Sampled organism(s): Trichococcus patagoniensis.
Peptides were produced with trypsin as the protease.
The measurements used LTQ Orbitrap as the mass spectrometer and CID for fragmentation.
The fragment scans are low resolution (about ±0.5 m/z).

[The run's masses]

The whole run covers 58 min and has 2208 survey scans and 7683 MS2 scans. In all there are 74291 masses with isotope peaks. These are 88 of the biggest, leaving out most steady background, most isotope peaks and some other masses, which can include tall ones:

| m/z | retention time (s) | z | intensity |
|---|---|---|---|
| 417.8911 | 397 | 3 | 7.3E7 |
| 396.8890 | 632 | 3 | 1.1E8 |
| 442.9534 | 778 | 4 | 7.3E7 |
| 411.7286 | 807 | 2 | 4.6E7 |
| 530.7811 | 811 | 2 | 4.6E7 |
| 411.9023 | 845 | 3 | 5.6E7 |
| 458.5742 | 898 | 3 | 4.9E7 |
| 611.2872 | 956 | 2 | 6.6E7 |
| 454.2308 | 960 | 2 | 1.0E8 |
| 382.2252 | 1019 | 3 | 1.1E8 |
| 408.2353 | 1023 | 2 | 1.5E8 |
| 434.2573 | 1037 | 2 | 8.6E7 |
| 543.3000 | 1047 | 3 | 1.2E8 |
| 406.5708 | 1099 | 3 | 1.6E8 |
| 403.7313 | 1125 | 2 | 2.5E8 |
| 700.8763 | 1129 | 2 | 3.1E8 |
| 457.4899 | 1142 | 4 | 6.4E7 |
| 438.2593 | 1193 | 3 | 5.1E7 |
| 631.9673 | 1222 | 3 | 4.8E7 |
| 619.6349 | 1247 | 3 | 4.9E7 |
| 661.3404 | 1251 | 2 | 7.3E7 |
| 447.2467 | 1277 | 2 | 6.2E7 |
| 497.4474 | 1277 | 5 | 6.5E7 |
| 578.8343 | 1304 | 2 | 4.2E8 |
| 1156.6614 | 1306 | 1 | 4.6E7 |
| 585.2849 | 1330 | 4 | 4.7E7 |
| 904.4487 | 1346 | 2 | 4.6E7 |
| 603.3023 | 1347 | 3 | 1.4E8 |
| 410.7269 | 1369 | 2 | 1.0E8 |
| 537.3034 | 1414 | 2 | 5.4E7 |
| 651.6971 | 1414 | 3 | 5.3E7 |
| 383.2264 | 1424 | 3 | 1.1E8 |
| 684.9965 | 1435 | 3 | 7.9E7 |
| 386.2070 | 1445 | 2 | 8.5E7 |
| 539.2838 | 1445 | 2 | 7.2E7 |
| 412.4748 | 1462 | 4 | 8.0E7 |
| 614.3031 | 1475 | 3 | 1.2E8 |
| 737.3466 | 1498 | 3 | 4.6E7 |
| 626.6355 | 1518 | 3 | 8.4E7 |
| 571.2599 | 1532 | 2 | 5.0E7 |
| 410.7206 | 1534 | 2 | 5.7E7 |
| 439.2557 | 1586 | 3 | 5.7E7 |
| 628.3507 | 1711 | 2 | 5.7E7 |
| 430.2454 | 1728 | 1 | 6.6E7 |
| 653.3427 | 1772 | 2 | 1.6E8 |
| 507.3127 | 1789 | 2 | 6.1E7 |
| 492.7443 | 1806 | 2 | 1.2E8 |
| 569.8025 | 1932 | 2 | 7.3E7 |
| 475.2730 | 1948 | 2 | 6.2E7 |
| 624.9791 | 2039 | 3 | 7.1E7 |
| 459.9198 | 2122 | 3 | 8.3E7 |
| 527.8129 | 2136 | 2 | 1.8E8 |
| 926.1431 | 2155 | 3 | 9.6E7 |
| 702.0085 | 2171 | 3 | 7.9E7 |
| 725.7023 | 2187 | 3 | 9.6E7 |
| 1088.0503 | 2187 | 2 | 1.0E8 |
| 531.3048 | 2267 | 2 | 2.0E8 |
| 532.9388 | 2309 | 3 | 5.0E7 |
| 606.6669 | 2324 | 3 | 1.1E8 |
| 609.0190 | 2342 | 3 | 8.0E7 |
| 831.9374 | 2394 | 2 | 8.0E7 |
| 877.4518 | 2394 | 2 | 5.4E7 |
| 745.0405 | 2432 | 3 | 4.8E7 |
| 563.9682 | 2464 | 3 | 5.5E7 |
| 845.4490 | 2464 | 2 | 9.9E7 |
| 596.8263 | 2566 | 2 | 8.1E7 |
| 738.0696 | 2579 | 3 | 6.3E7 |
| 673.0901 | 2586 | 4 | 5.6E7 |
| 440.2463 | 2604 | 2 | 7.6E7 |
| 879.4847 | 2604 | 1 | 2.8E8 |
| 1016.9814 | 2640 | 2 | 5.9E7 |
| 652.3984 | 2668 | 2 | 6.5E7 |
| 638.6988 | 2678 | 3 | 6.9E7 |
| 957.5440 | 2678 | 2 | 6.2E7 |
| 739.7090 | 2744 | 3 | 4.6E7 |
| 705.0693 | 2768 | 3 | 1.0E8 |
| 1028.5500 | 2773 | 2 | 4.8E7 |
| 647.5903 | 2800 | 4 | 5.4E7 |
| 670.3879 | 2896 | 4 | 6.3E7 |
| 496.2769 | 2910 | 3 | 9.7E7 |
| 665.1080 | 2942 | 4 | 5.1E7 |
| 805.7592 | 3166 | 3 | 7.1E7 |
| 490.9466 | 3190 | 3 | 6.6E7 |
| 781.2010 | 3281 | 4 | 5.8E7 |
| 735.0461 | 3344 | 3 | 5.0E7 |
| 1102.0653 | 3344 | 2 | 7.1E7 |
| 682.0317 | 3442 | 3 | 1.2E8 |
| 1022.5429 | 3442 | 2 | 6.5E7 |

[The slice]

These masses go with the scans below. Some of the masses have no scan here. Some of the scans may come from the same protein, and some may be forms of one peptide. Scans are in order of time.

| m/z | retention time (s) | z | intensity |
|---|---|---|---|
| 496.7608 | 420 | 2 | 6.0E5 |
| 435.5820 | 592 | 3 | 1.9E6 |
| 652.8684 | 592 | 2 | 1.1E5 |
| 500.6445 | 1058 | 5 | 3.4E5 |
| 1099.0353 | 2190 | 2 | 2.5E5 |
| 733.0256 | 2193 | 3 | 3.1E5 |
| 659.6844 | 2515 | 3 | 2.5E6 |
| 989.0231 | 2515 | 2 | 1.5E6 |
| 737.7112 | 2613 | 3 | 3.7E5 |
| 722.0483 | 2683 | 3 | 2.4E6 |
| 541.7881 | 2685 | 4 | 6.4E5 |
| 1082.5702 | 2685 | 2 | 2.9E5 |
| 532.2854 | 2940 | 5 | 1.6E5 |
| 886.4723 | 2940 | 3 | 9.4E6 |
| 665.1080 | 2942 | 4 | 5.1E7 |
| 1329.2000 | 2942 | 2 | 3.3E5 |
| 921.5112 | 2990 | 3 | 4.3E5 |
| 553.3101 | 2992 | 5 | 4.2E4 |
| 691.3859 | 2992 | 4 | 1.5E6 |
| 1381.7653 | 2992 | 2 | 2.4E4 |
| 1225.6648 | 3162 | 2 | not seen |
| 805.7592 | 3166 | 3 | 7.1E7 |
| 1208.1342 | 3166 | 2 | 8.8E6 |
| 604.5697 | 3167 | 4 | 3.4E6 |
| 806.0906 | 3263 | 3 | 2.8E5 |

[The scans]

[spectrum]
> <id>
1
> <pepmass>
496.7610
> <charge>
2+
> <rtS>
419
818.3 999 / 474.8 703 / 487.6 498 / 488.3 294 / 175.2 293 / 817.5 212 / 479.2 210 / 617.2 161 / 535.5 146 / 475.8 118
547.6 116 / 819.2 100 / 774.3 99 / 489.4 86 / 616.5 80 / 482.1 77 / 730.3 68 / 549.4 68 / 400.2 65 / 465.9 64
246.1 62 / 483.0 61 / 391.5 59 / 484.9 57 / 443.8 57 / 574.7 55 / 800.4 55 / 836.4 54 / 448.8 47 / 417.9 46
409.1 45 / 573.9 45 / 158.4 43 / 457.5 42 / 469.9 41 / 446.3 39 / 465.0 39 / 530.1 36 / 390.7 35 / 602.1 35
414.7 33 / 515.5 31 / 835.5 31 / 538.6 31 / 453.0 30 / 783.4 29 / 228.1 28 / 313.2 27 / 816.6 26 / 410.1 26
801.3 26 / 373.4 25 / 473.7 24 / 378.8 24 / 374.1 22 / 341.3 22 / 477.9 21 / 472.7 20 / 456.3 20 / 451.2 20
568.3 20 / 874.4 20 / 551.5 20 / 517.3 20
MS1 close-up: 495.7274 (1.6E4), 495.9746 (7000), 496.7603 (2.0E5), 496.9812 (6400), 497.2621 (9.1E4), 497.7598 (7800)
Ions assigned: y1 +R (175.2), y4 +RTD (547.6), b3 +TGS (246.1), b8 (818.3), y7-H2O (816.6), y7-NH3 (817.5), b3-H2O (228.1), b4-H2O (341.3), b8-H2O (800.4), prec-H2O 2+ (487.6), b8 isotope (819.2)
Interpretation: TGSLSRTDR
How sure: 95%
Alternatives: nothing close
Source protein: Enolase (eno, A0A2T5IN80)

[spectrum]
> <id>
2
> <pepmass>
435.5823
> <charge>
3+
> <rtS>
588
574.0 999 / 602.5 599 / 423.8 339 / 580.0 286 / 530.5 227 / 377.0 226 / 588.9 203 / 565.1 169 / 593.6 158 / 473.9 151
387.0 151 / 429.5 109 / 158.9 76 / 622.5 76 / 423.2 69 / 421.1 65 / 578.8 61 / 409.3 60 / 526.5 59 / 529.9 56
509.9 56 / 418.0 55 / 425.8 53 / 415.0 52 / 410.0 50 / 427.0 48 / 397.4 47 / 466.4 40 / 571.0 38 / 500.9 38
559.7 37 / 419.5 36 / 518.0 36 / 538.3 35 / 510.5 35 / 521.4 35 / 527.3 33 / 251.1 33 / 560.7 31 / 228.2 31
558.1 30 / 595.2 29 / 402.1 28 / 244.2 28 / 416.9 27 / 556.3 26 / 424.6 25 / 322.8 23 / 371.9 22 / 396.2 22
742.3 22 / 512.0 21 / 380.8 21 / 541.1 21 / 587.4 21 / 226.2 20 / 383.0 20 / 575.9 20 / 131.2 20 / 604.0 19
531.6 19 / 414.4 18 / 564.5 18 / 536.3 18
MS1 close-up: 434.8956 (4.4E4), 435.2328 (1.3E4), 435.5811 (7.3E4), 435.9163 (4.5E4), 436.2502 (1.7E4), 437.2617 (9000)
Ions assigned: y8 2+ (473.9), y9 2+ +L (530.5), y10 2+ +S (574.0), b11 2+ (580.0), b11 3+ (387.0), y10-H2O 2+ (565.1), y11-H2O 2+ (593.6), y5 or y11 2+ (602.5)
Interpretation: TGSLSRTDRIAK
How sure: 98%
Alternatives: nothing close
Source protein: Enolase (eno, A0A2T5IN80)

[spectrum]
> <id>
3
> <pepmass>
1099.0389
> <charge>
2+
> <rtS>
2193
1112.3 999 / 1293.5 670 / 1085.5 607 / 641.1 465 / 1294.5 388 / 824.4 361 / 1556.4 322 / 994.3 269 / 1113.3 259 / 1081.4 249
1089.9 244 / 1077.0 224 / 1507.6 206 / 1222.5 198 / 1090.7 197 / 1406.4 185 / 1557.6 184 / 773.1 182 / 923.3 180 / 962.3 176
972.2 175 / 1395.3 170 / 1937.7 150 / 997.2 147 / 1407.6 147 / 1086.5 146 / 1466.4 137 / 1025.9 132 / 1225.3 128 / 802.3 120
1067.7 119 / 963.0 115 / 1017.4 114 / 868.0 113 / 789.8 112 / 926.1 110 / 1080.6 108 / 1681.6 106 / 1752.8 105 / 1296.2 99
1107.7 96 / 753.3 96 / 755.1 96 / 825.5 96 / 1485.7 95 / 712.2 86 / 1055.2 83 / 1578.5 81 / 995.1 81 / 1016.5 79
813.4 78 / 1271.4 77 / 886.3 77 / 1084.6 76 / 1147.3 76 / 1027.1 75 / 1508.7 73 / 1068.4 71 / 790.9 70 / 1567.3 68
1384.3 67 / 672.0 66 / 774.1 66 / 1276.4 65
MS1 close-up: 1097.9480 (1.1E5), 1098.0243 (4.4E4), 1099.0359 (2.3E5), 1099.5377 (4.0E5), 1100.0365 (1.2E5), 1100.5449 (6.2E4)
Ions assigned: y8 (802.3), y10 +AV (972.2), y11 +I (1085.5), y13 +AD (1271.4), y14 +I (1384.3), y15 +T (1485.7), y16 +A (1556.4), y19 2+ +TE(na)D (962.3), y21 2+ +GE (1055.2), b6 (641.1), b7 +A (712.2), b9 +TI (926.1), b10 +A (997.2), b11 +D (1112.3), b12 +I (1225.3), b13 +A (1296.2), b14 +V (1395.3), b15 +A (1466.4), b16 +T (1567.3), b17 +N (1681.6), b18 +A (1752.8), b20 +GQ (1937.7), y11-NH3 (1068.4), prec-H2O 2+ (1089.9), y11 isotope (1086.5), b11 isotope (1113.3), y16 isotope (1557.6)
Interpretation: SGETEDATIADIAVATNAGQIK + a sodium ion in place of a proton (+21.982 Da) (site open)
How sure: 90%
Alternatives: nothing close
Source protein: Enolase (eno, A0A2T5IN80)

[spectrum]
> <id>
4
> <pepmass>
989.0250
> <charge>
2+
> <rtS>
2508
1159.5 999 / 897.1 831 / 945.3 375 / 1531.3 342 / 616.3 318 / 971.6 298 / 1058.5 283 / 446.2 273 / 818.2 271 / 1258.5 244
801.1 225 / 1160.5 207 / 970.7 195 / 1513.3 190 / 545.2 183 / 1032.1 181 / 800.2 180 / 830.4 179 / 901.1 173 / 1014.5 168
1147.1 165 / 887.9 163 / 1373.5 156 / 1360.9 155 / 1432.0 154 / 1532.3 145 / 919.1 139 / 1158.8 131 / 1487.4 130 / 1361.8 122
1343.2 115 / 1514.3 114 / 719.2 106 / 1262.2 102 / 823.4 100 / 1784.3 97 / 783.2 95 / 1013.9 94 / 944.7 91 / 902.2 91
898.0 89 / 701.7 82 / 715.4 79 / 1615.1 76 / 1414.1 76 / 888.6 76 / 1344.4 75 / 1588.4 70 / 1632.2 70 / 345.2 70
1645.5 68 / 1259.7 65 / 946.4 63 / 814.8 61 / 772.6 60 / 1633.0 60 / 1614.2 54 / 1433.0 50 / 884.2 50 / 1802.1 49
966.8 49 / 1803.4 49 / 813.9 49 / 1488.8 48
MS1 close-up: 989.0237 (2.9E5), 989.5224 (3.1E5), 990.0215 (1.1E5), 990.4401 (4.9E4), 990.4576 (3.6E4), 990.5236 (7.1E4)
Ions assigned: y3 +GIR (345.2), y4 +T (446.2), y5 +V (545.2), y6 +A (616.3), y7 +V (715.4), y8 +D (830.4), y9 +D (945.3), y10 +L (1058.5), y11 +T (1159.5), y12 +V (1258.5), y13 +D (1373.5), y16 2+ +GTN (823.4), y17 2+ +F (897.1), b7 (719.2), b8 +V (818.2), b9 +T (919.1), b12 +LDD (1262.2), y17-H2O 2+ (887.9), b8-H2O (800.2), b8-NH3 (801.1), b10-H2O (1014.5), y9 isotope (946.4), y11 isotope (1160.5)
Interpretation: LAFGTNDVTLDDVAVTGIR
How sure: 99%
Alternatives: nothing close
Source protein: Homoserine dehydrogenase (C8U37_10196, A0A2T5IR10)

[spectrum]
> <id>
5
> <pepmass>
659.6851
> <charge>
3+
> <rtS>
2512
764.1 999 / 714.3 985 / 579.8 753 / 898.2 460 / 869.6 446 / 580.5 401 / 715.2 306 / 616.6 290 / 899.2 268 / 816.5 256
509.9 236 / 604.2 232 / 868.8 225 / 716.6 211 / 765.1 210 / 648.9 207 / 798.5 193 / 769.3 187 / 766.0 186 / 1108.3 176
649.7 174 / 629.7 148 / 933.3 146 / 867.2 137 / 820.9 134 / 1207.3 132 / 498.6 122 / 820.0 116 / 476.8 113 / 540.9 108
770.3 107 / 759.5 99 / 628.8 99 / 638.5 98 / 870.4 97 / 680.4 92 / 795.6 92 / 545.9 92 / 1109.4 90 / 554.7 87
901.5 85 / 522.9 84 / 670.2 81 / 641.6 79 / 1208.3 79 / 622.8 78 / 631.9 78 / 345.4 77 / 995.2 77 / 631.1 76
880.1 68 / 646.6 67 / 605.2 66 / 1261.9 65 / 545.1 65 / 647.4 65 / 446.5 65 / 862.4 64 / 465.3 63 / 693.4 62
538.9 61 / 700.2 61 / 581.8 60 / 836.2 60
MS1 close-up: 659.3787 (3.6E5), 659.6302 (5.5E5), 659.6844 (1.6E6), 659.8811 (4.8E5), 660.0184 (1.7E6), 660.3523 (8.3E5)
Ions assigned: y5 (545.1), y12 2+ (629.7), b6 (604.2), b12 2+ (631.9), b12-H2O 2+ (622.8), b6 isotope (605.2)
Interpretation: LAFGTNDVTLDDVAVTGIR
How sure: 90%
Alternatives: nothing close
Source protein: Homoserine dehydrogenase (C8U37_10196, A0A2T5IR10)

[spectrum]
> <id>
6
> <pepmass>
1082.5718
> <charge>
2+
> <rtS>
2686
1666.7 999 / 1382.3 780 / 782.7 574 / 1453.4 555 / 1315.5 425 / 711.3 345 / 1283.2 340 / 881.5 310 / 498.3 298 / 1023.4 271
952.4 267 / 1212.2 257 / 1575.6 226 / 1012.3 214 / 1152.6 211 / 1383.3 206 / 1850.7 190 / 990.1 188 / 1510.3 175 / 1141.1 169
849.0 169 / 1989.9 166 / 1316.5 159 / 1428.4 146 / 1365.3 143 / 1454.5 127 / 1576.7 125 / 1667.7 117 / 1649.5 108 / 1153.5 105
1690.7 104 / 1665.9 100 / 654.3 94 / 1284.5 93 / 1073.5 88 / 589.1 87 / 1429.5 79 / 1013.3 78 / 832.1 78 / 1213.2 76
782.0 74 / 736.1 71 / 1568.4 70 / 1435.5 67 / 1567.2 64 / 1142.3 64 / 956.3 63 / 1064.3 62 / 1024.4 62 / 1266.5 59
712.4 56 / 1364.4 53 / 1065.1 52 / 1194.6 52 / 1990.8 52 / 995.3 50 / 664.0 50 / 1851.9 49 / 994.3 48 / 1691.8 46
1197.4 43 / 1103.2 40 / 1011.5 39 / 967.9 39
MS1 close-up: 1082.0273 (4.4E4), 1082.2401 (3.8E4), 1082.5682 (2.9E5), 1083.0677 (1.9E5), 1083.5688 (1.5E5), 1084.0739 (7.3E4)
Ions assigned: y4 (498.3), y6 +GV (654.3), y7 +G (711.3), y8 +A (782.7), y9 +V (881.5), y10 +A (952.4), y11 +A (1023.4), y12 +E (1152.6), y13 +Y (1315.5), y14 +L (1428.4), y15 +F (1575.6), y16 +D (1690.7), y17 +C(cam) (1850.7), y18 2+ +K (990.1), b5 (589.1), b6 +F (736.1), b7 +L (849.0), b8 +Y (1012.3), b9 +E (1141.1), b10 +A (1212.2), b11 +A (1283.2), b12 +V (1382.3), b13 +A (1453.4), b14 +G (1510.3), b16 +GV (1666.7), b19 +PIL (1989.9), b7-NH3 (832.1), b8-H2O (994.3), b8-NH3 (995.3), b11-NH3 (1266.5), b12-H2O (1364.4), b12-NH3 (1365.3), b13-H2O (1435.5), b16-NH3 (1649.5), prec-H2O 2+ (1073.5), y7 isotope (712.4), b8 isotope (1013.3), y11 isotope (1024.4), y12 isotope (1153.5), b10 isotope (1213.2), y13 isotope (1316.5), b12 isotope (1383.3), y14 isotope (1429.5), b13 isotope (1454.5), y15 isotope (1576.7), b16 isotope (1667.7), y16 isotope (1691.8), y17 isotope (1851.9), b19 isotope (1990.8)
Interpretation: ANKC(cam)DFLYEAAVAGGVPILR
How sure: 99%
Alternatives: nothing close
Source protein: Homoserine dehydrogenase (C8U37_10196, A0A2T5IR10)

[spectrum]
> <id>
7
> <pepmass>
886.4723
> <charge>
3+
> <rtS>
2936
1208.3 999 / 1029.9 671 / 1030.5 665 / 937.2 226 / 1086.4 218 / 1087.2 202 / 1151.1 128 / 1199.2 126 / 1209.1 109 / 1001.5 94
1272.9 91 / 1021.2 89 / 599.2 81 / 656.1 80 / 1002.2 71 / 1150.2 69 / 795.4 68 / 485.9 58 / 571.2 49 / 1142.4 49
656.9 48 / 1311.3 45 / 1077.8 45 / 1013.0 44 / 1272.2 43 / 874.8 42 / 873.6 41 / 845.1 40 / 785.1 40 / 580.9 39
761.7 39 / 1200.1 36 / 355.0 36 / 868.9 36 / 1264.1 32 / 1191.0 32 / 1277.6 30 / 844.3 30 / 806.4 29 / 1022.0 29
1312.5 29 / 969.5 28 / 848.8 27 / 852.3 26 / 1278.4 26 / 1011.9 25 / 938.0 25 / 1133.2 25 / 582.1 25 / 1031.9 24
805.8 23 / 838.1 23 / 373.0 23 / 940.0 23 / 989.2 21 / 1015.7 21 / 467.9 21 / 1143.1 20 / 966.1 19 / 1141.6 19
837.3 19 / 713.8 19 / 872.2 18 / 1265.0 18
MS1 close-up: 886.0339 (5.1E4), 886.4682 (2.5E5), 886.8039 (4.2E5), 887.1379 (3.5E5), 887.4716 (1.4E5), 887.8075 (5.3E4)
Ions assigned: y13 2+ (795.4), y16 2+ +LAV (937.2), y17 2+ +E (1001.5), y18 2+ +G (1029.9), y19 2+ +L (1086.4), y20 2+ +Q (1151.1), y21 2+ +D (1208.3), y22 2+ +E (1272.9), b4 (485.9), b7 +LGE (785.1), b9 +LA (969.5), b17 2+ (940.0), b5 or y5-NH3 (599.2), b6 or y11 2+ (656.1), b18 2+ or y18-H2O 2+ (1021.2), b21 2+ or y21-H2O 2+ (1199.2)
Interpretation: IEDQLGELAVYDGLKSFYNLKNK
How sure: 99%
Alternatives: nothing close
Source protein: Enolase (eno, A0A2T5IN80)

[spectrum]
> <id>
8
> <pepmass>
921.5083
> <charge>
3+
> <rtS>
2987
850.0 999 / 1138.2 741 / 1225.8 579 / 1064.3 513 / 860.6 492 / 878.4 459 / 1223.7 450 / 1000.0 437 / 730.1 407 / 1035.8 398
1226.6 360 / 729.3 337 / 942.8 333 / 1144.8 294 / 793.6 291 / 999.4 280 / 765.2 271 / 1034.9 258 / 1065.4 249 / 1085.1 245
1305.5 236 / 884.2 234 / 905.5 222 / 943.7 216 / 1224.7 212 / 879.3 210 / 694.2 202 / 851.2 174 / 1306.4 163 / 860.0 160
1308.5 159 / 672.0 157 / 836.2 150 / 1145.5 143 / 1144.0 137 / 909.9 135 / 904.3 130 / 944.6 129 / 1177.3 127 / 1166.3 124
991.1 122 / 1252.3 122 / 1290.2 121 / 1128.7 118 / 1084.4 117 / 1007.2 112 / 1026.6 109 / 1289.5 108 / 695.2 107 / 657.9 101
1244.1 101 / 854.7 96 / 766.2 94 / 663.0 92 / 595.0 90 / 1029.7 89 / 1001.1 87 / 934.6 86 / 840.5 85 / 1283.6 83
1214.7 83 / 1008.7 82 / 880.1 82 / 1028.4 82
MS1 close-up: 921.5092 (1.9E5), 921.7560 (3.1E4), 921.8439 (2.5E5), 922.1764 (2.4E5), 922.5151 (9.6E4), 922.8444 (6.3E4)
Ions assigned: y5 (595.0), y6 +V (694.2), y7 +A (765.2), y10 +GEL (1064.3), y12 +QL (1305.5), y16 2+ (909.9), y20 2+ (1144.0), y21 2+ +Y (1225.8), y22 2+ +K (1289.5), b11 2+ (672.0), b12 2+ +D (729.3), b14 2+ +QL (850.0), b16 2+ +GE (942.8), b17 2+ +L (1000.0), b18 2+ +A (1034.9), b19 2+ +V (1084.4), b20 2+ +Y (1166.3), b21 2+ +D (1223.7), b22 2+ +G (1252.3), b23 2+ +L (1308.5), y8 or b15 2+ (878.4), y6 isotope (695.2), y7 isotope (766.2), y10 isotope (1065.4), y12 isotope (1306.4)
Interpretation: IAKYNQLLRIEDQLGELAVYDGLK
How sure: 99%
Alternatives: nothing close
Source protein: Enolase (eno, A0A2T5IN80)

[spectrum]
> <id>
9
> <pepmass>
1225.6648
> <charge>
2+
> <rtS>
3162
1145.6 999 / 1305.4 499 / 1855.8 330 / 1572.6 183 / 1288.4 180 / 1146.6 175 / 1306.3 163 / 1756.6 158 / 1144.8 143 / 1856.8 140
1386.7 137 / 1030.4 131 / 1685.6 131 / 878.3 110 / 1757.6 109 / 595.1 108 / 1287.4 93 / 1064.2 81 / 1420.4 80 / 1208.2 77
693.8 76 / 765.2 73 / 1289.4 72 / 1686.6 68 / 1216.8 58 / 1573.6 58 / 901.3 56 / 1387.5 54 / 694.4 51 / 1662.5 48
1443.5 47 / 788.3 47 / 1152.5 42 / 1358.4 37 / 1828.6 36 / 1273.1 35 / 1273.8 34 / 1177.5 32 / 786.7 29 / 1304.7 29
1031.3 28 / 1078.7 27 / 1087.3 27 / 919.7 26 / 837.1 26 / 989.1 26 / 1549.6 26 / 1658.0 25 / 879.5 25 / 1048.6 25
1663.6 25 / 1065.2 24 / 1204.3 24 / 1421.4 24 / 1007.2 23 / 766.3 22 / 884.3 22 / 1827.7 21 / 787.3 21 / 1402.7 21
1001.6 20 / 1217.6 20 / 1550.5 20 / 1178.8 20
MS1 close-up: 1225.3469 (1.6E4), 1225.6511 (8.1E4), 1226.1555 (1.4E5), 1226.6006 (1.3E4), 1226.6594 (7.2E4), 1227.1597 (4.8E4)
Relative to scan 8, the neutral mass is about 312.19 Da lighter. Shared peaks include that scan's y5, y7, y10 and y12.
Ions assigned: y5 (595.1), y7 +AV (765.2), y8 +L (878.3), y9 +E (1007.2), y10 +G (1064.2), y11 +L (1177.5), y12 +Q (1305.4), y14 +ED (1549.6), y15 +I (1662.5), b6 (788.3), b7 +I (901.3), b8 +E (1030.4), b9 +D (1145.6), b11 +QL (1386.7), b12 +G (1443.5), b13 +E (1572.6), b14 +L (1685.6), b15 +A (1756.6), b16 +V (1855.8), y12-H2O (1287.4), y12-NH3 (1288.4), y13-H2O (1402.7), b7-NH3 (884.3), a16 (1827.7), y7 isotope (766.3), y8 isotope (879.5), b8 isotope (1031.3), y10 isotope (1065.2), b9 isotope (1146.6), y12-NH3 isotope (1289.4), y12 isotope (1306.3), b11 isotope (1387.5), y14 isotope (1550.5), b13 isotope (1573.6), y15 isotope (1663.6), b14 isotope (1686.6), b15 isotope (1757.6), b16 isotope (1856.8)
Interpretation: YNQLLRIEDQLGELAVYDGLK
How sure: 99%
Alternatives: nothing close
Source protein: Enolase (eno, A0A2T5IN80)

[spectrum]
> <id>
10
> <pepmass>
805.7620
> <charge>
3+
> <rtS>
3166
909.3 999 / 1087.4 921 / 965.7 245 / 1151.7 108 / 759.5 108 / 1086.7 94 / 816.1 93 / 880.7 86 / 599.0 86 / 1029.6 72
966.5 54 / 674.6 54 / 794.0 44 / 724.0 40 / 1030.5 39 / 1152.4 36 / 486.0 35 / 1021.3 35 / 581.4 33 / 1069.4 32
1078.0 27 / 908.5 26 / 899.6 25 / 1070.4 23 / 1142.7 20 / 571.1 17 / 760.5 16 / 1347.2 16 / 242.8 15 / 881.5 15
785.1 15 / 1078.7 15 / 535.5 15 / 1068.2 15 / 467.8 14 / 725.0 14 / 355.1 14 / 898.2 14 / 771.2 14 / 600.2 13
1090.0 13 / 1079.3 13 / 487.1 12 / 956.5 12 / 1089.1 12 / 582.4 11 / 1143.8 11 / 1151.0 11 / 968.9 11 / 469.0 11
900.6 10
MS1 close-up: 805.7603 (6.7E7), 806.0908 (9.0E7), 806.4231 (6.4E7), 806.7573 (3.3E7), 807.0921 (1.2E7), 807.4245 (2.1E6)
Compared with scan 7, this peptide measures about 242.13 Da lighter. The peaks in common include that scan's b4. Shifted by that mass, divided by the ion's charge: that scan's y13 2+ to 674.6 (y11 2+ here), y16 2+ to 816.1 (y14 2+ here), y17 2+ to 880.7 (y15 2+ here), y18 2+ to 909.3 (y16 2+ here), y19 2+ to 965.7 (y17 2+ here).
Ions assigned: y9 (1069.4), y11 2+ +YD (674.6), y12 2+ +V (724.0), y13 2+ +A (759.5), y14 2+ +L (816.1), y15 2+ +E (880.7), y16 2+ +G (909.3), y17 2+ +L (965.7), y18 2+ +Q (1029.6), y19 2+ +D (1087.4), y20 2+ +E (1151.7), b4 (486.0), b5 +L (599.0), b18 2+ (1021.3), y19-H2O 2+ (1078.0), b4 isotope (487.1), b5 isotope (600.2), y9 isotope (1070.4)
Interpretation: IEDQLGELAVYDGLKSFYNLK
How sure: 99%
Alternatives: nothing close
Source protein: Enolase (eno, A0A2T5IN80)

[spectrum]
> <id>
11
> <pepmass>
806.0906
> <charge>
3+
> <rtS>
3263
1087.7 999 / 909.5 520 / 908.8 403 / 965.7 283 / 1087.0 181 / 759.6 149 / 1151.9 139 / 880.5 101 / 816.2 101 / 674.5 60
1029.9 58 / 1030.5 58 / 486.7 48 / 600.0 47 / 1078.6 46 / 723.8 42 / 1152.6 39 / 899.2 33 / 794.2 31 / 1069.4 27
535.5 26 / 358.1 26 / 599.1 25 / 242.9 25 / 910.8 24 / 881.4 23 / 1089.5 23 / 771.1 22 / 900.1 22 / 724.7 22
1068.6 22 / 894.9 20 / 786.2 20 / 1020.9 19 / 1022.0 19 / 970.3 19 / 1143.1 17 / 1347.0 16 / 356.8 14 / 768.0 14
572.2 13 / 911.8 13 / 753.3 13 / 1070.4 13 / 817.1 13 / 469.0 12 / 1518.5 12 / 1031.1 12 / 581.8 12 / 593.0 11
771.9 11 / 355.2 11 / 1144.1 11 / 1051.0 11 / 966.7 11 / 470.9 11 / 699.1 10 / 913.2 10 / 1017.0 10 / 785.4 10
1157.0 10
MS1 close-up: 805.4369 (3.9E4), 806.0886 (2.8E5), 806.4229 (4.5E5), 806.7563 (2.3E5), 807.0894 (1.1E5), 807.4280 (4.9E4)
Ions assigned: y6 (771.1), y7 +K (899.2), y9 +GL (1069.4), y11 2+ +YD (674.5), y12 2+ +V (723.8), y13 2+ +A (759.6), y14 2+ +L (816.2), y15 2+ +E (880.5), y16 2+ +G (908.8), y17 2+ +L (965.7), y18 2+ +Q (1029.9), y19 2+ +D (1087.0), y20 2+ +E (1151.9), b2 +IE (242.9), b3 +D (358.1), b5 +QL (599.1), b10 (1068.6), y7 isotope (900.1), y9 isotope (1070.4)
Interpretation: IEDQLGELAVYDGLKSFYNLK picked at isotope +1
How sure: 85%
Alternatives: IEDQ(deam)LGELAVYDGLKSFYNLK (5%)
Source protein: Enolase (eno, A0A2T5IN80)

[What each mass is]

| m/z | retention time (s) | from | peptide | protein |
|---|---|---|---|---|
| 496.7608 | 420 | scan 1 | TGSLSRTDR | eno |
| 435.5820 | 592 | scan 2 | TGSLSRTDRIAK | eno |
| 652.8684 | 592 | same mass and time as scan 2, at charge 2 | TGSLSRTDRIAK | eno |
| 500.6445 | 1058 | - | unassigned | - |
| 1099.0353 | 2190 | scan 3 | SGETEDATIADIAVATNAGQIK and a sodium ion in place of a proton (+21.982 Da), position not fixed by the fragments | eno |
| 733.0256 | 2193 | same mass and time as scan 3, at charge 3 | SGETEDATIADIAVATNAGQIK + a sodium ion in place of a proton (+21.982 Da) (site open) | eno |
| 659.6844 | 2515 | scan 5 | LAFGTNDVTLDDVAVTGIR | Homoserine dehydrogenase (A0A2T5IR10) |
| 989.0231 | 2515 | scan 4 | LAFGTNDVTLDDVAVTGIR | Homoserine dehydrogenase (A0A2T5IR10) |
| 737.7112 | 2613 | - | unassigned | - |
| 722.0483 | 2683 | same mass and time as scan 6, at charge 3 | ANKC(cam)DFLYEAAVAGGVPILR | Homoserine dehydrogenase (A0A2T5IR10) |
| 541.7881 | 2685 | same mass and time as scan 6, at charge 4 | ANKC(cam)DFLYEAAVAGGVPILR | Homoserine dehydrogenase (A0A2T5IR10) |
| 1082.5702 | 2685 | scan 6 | ANKC(cam)DFLYEAAVAGGVPILR | Homoserine dehydrogenase (A0A2T5IR10) |
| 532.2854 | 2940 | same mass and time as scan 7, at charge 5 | IEDQLGELAVYDGLKSFYNLKNK | eno |
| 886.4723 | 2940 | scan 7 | IEDQLGELAVYDGLKSFYNLKNK | eno |
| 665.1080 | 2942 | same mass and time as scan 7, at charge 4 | IEDQLGELAVYDGLKSFYNLKNK | eno |
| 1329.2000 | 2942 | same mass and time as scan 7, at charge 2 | IEDQLGELAVYDGLKSFYNLKNK | eno |
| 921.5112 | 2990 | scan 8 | IAKYNQLLRIEDQLGELAVYDGLK | eno |
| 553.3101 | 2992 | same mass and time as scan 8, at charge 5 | IAKYNQLLRIEDQLGELAVYDGLK | eno |
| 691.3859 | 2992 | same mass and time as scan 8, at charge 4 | IAKYNQLLRIEDQLGELAVYDGLK | eno |
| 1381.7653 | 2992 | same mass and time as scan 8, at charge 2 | IAKYNQLLRIEDQLGELAVYDGLK | eno |
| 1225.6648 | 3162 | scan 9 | YNQLLRIEDQLGELAVYDGLK | eno |
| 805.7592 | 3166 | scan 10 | IEDQLGELAVYDGLKSFYNLK | eno |
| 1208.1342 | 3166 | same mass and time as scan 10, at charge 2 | IEDQLGELAVYDGLKSFYNLK | eno |
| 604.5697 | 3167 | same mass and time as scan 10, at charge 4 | IEDQLGELAVYDGLKSFYNLK | eno |
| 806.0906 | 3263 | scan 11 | IEDQLGELAVYDGLKSFYNLK picked at isotope +1 | eno |

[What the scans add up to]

- Scans 1, 2, 3, 7, 8, 9, 10 and 11: 7 peptides of Enolase (eno, A0A2T5IN80). These scans cover residues 370-432 of its 432 residues.
- Scans 4, 5 and 6: 2 peptides of Homoserine dehydrogenase (C8U37_10196, A0A2T5IR10). These scans cover residues 122-141 and 213-231 of its 429 residues.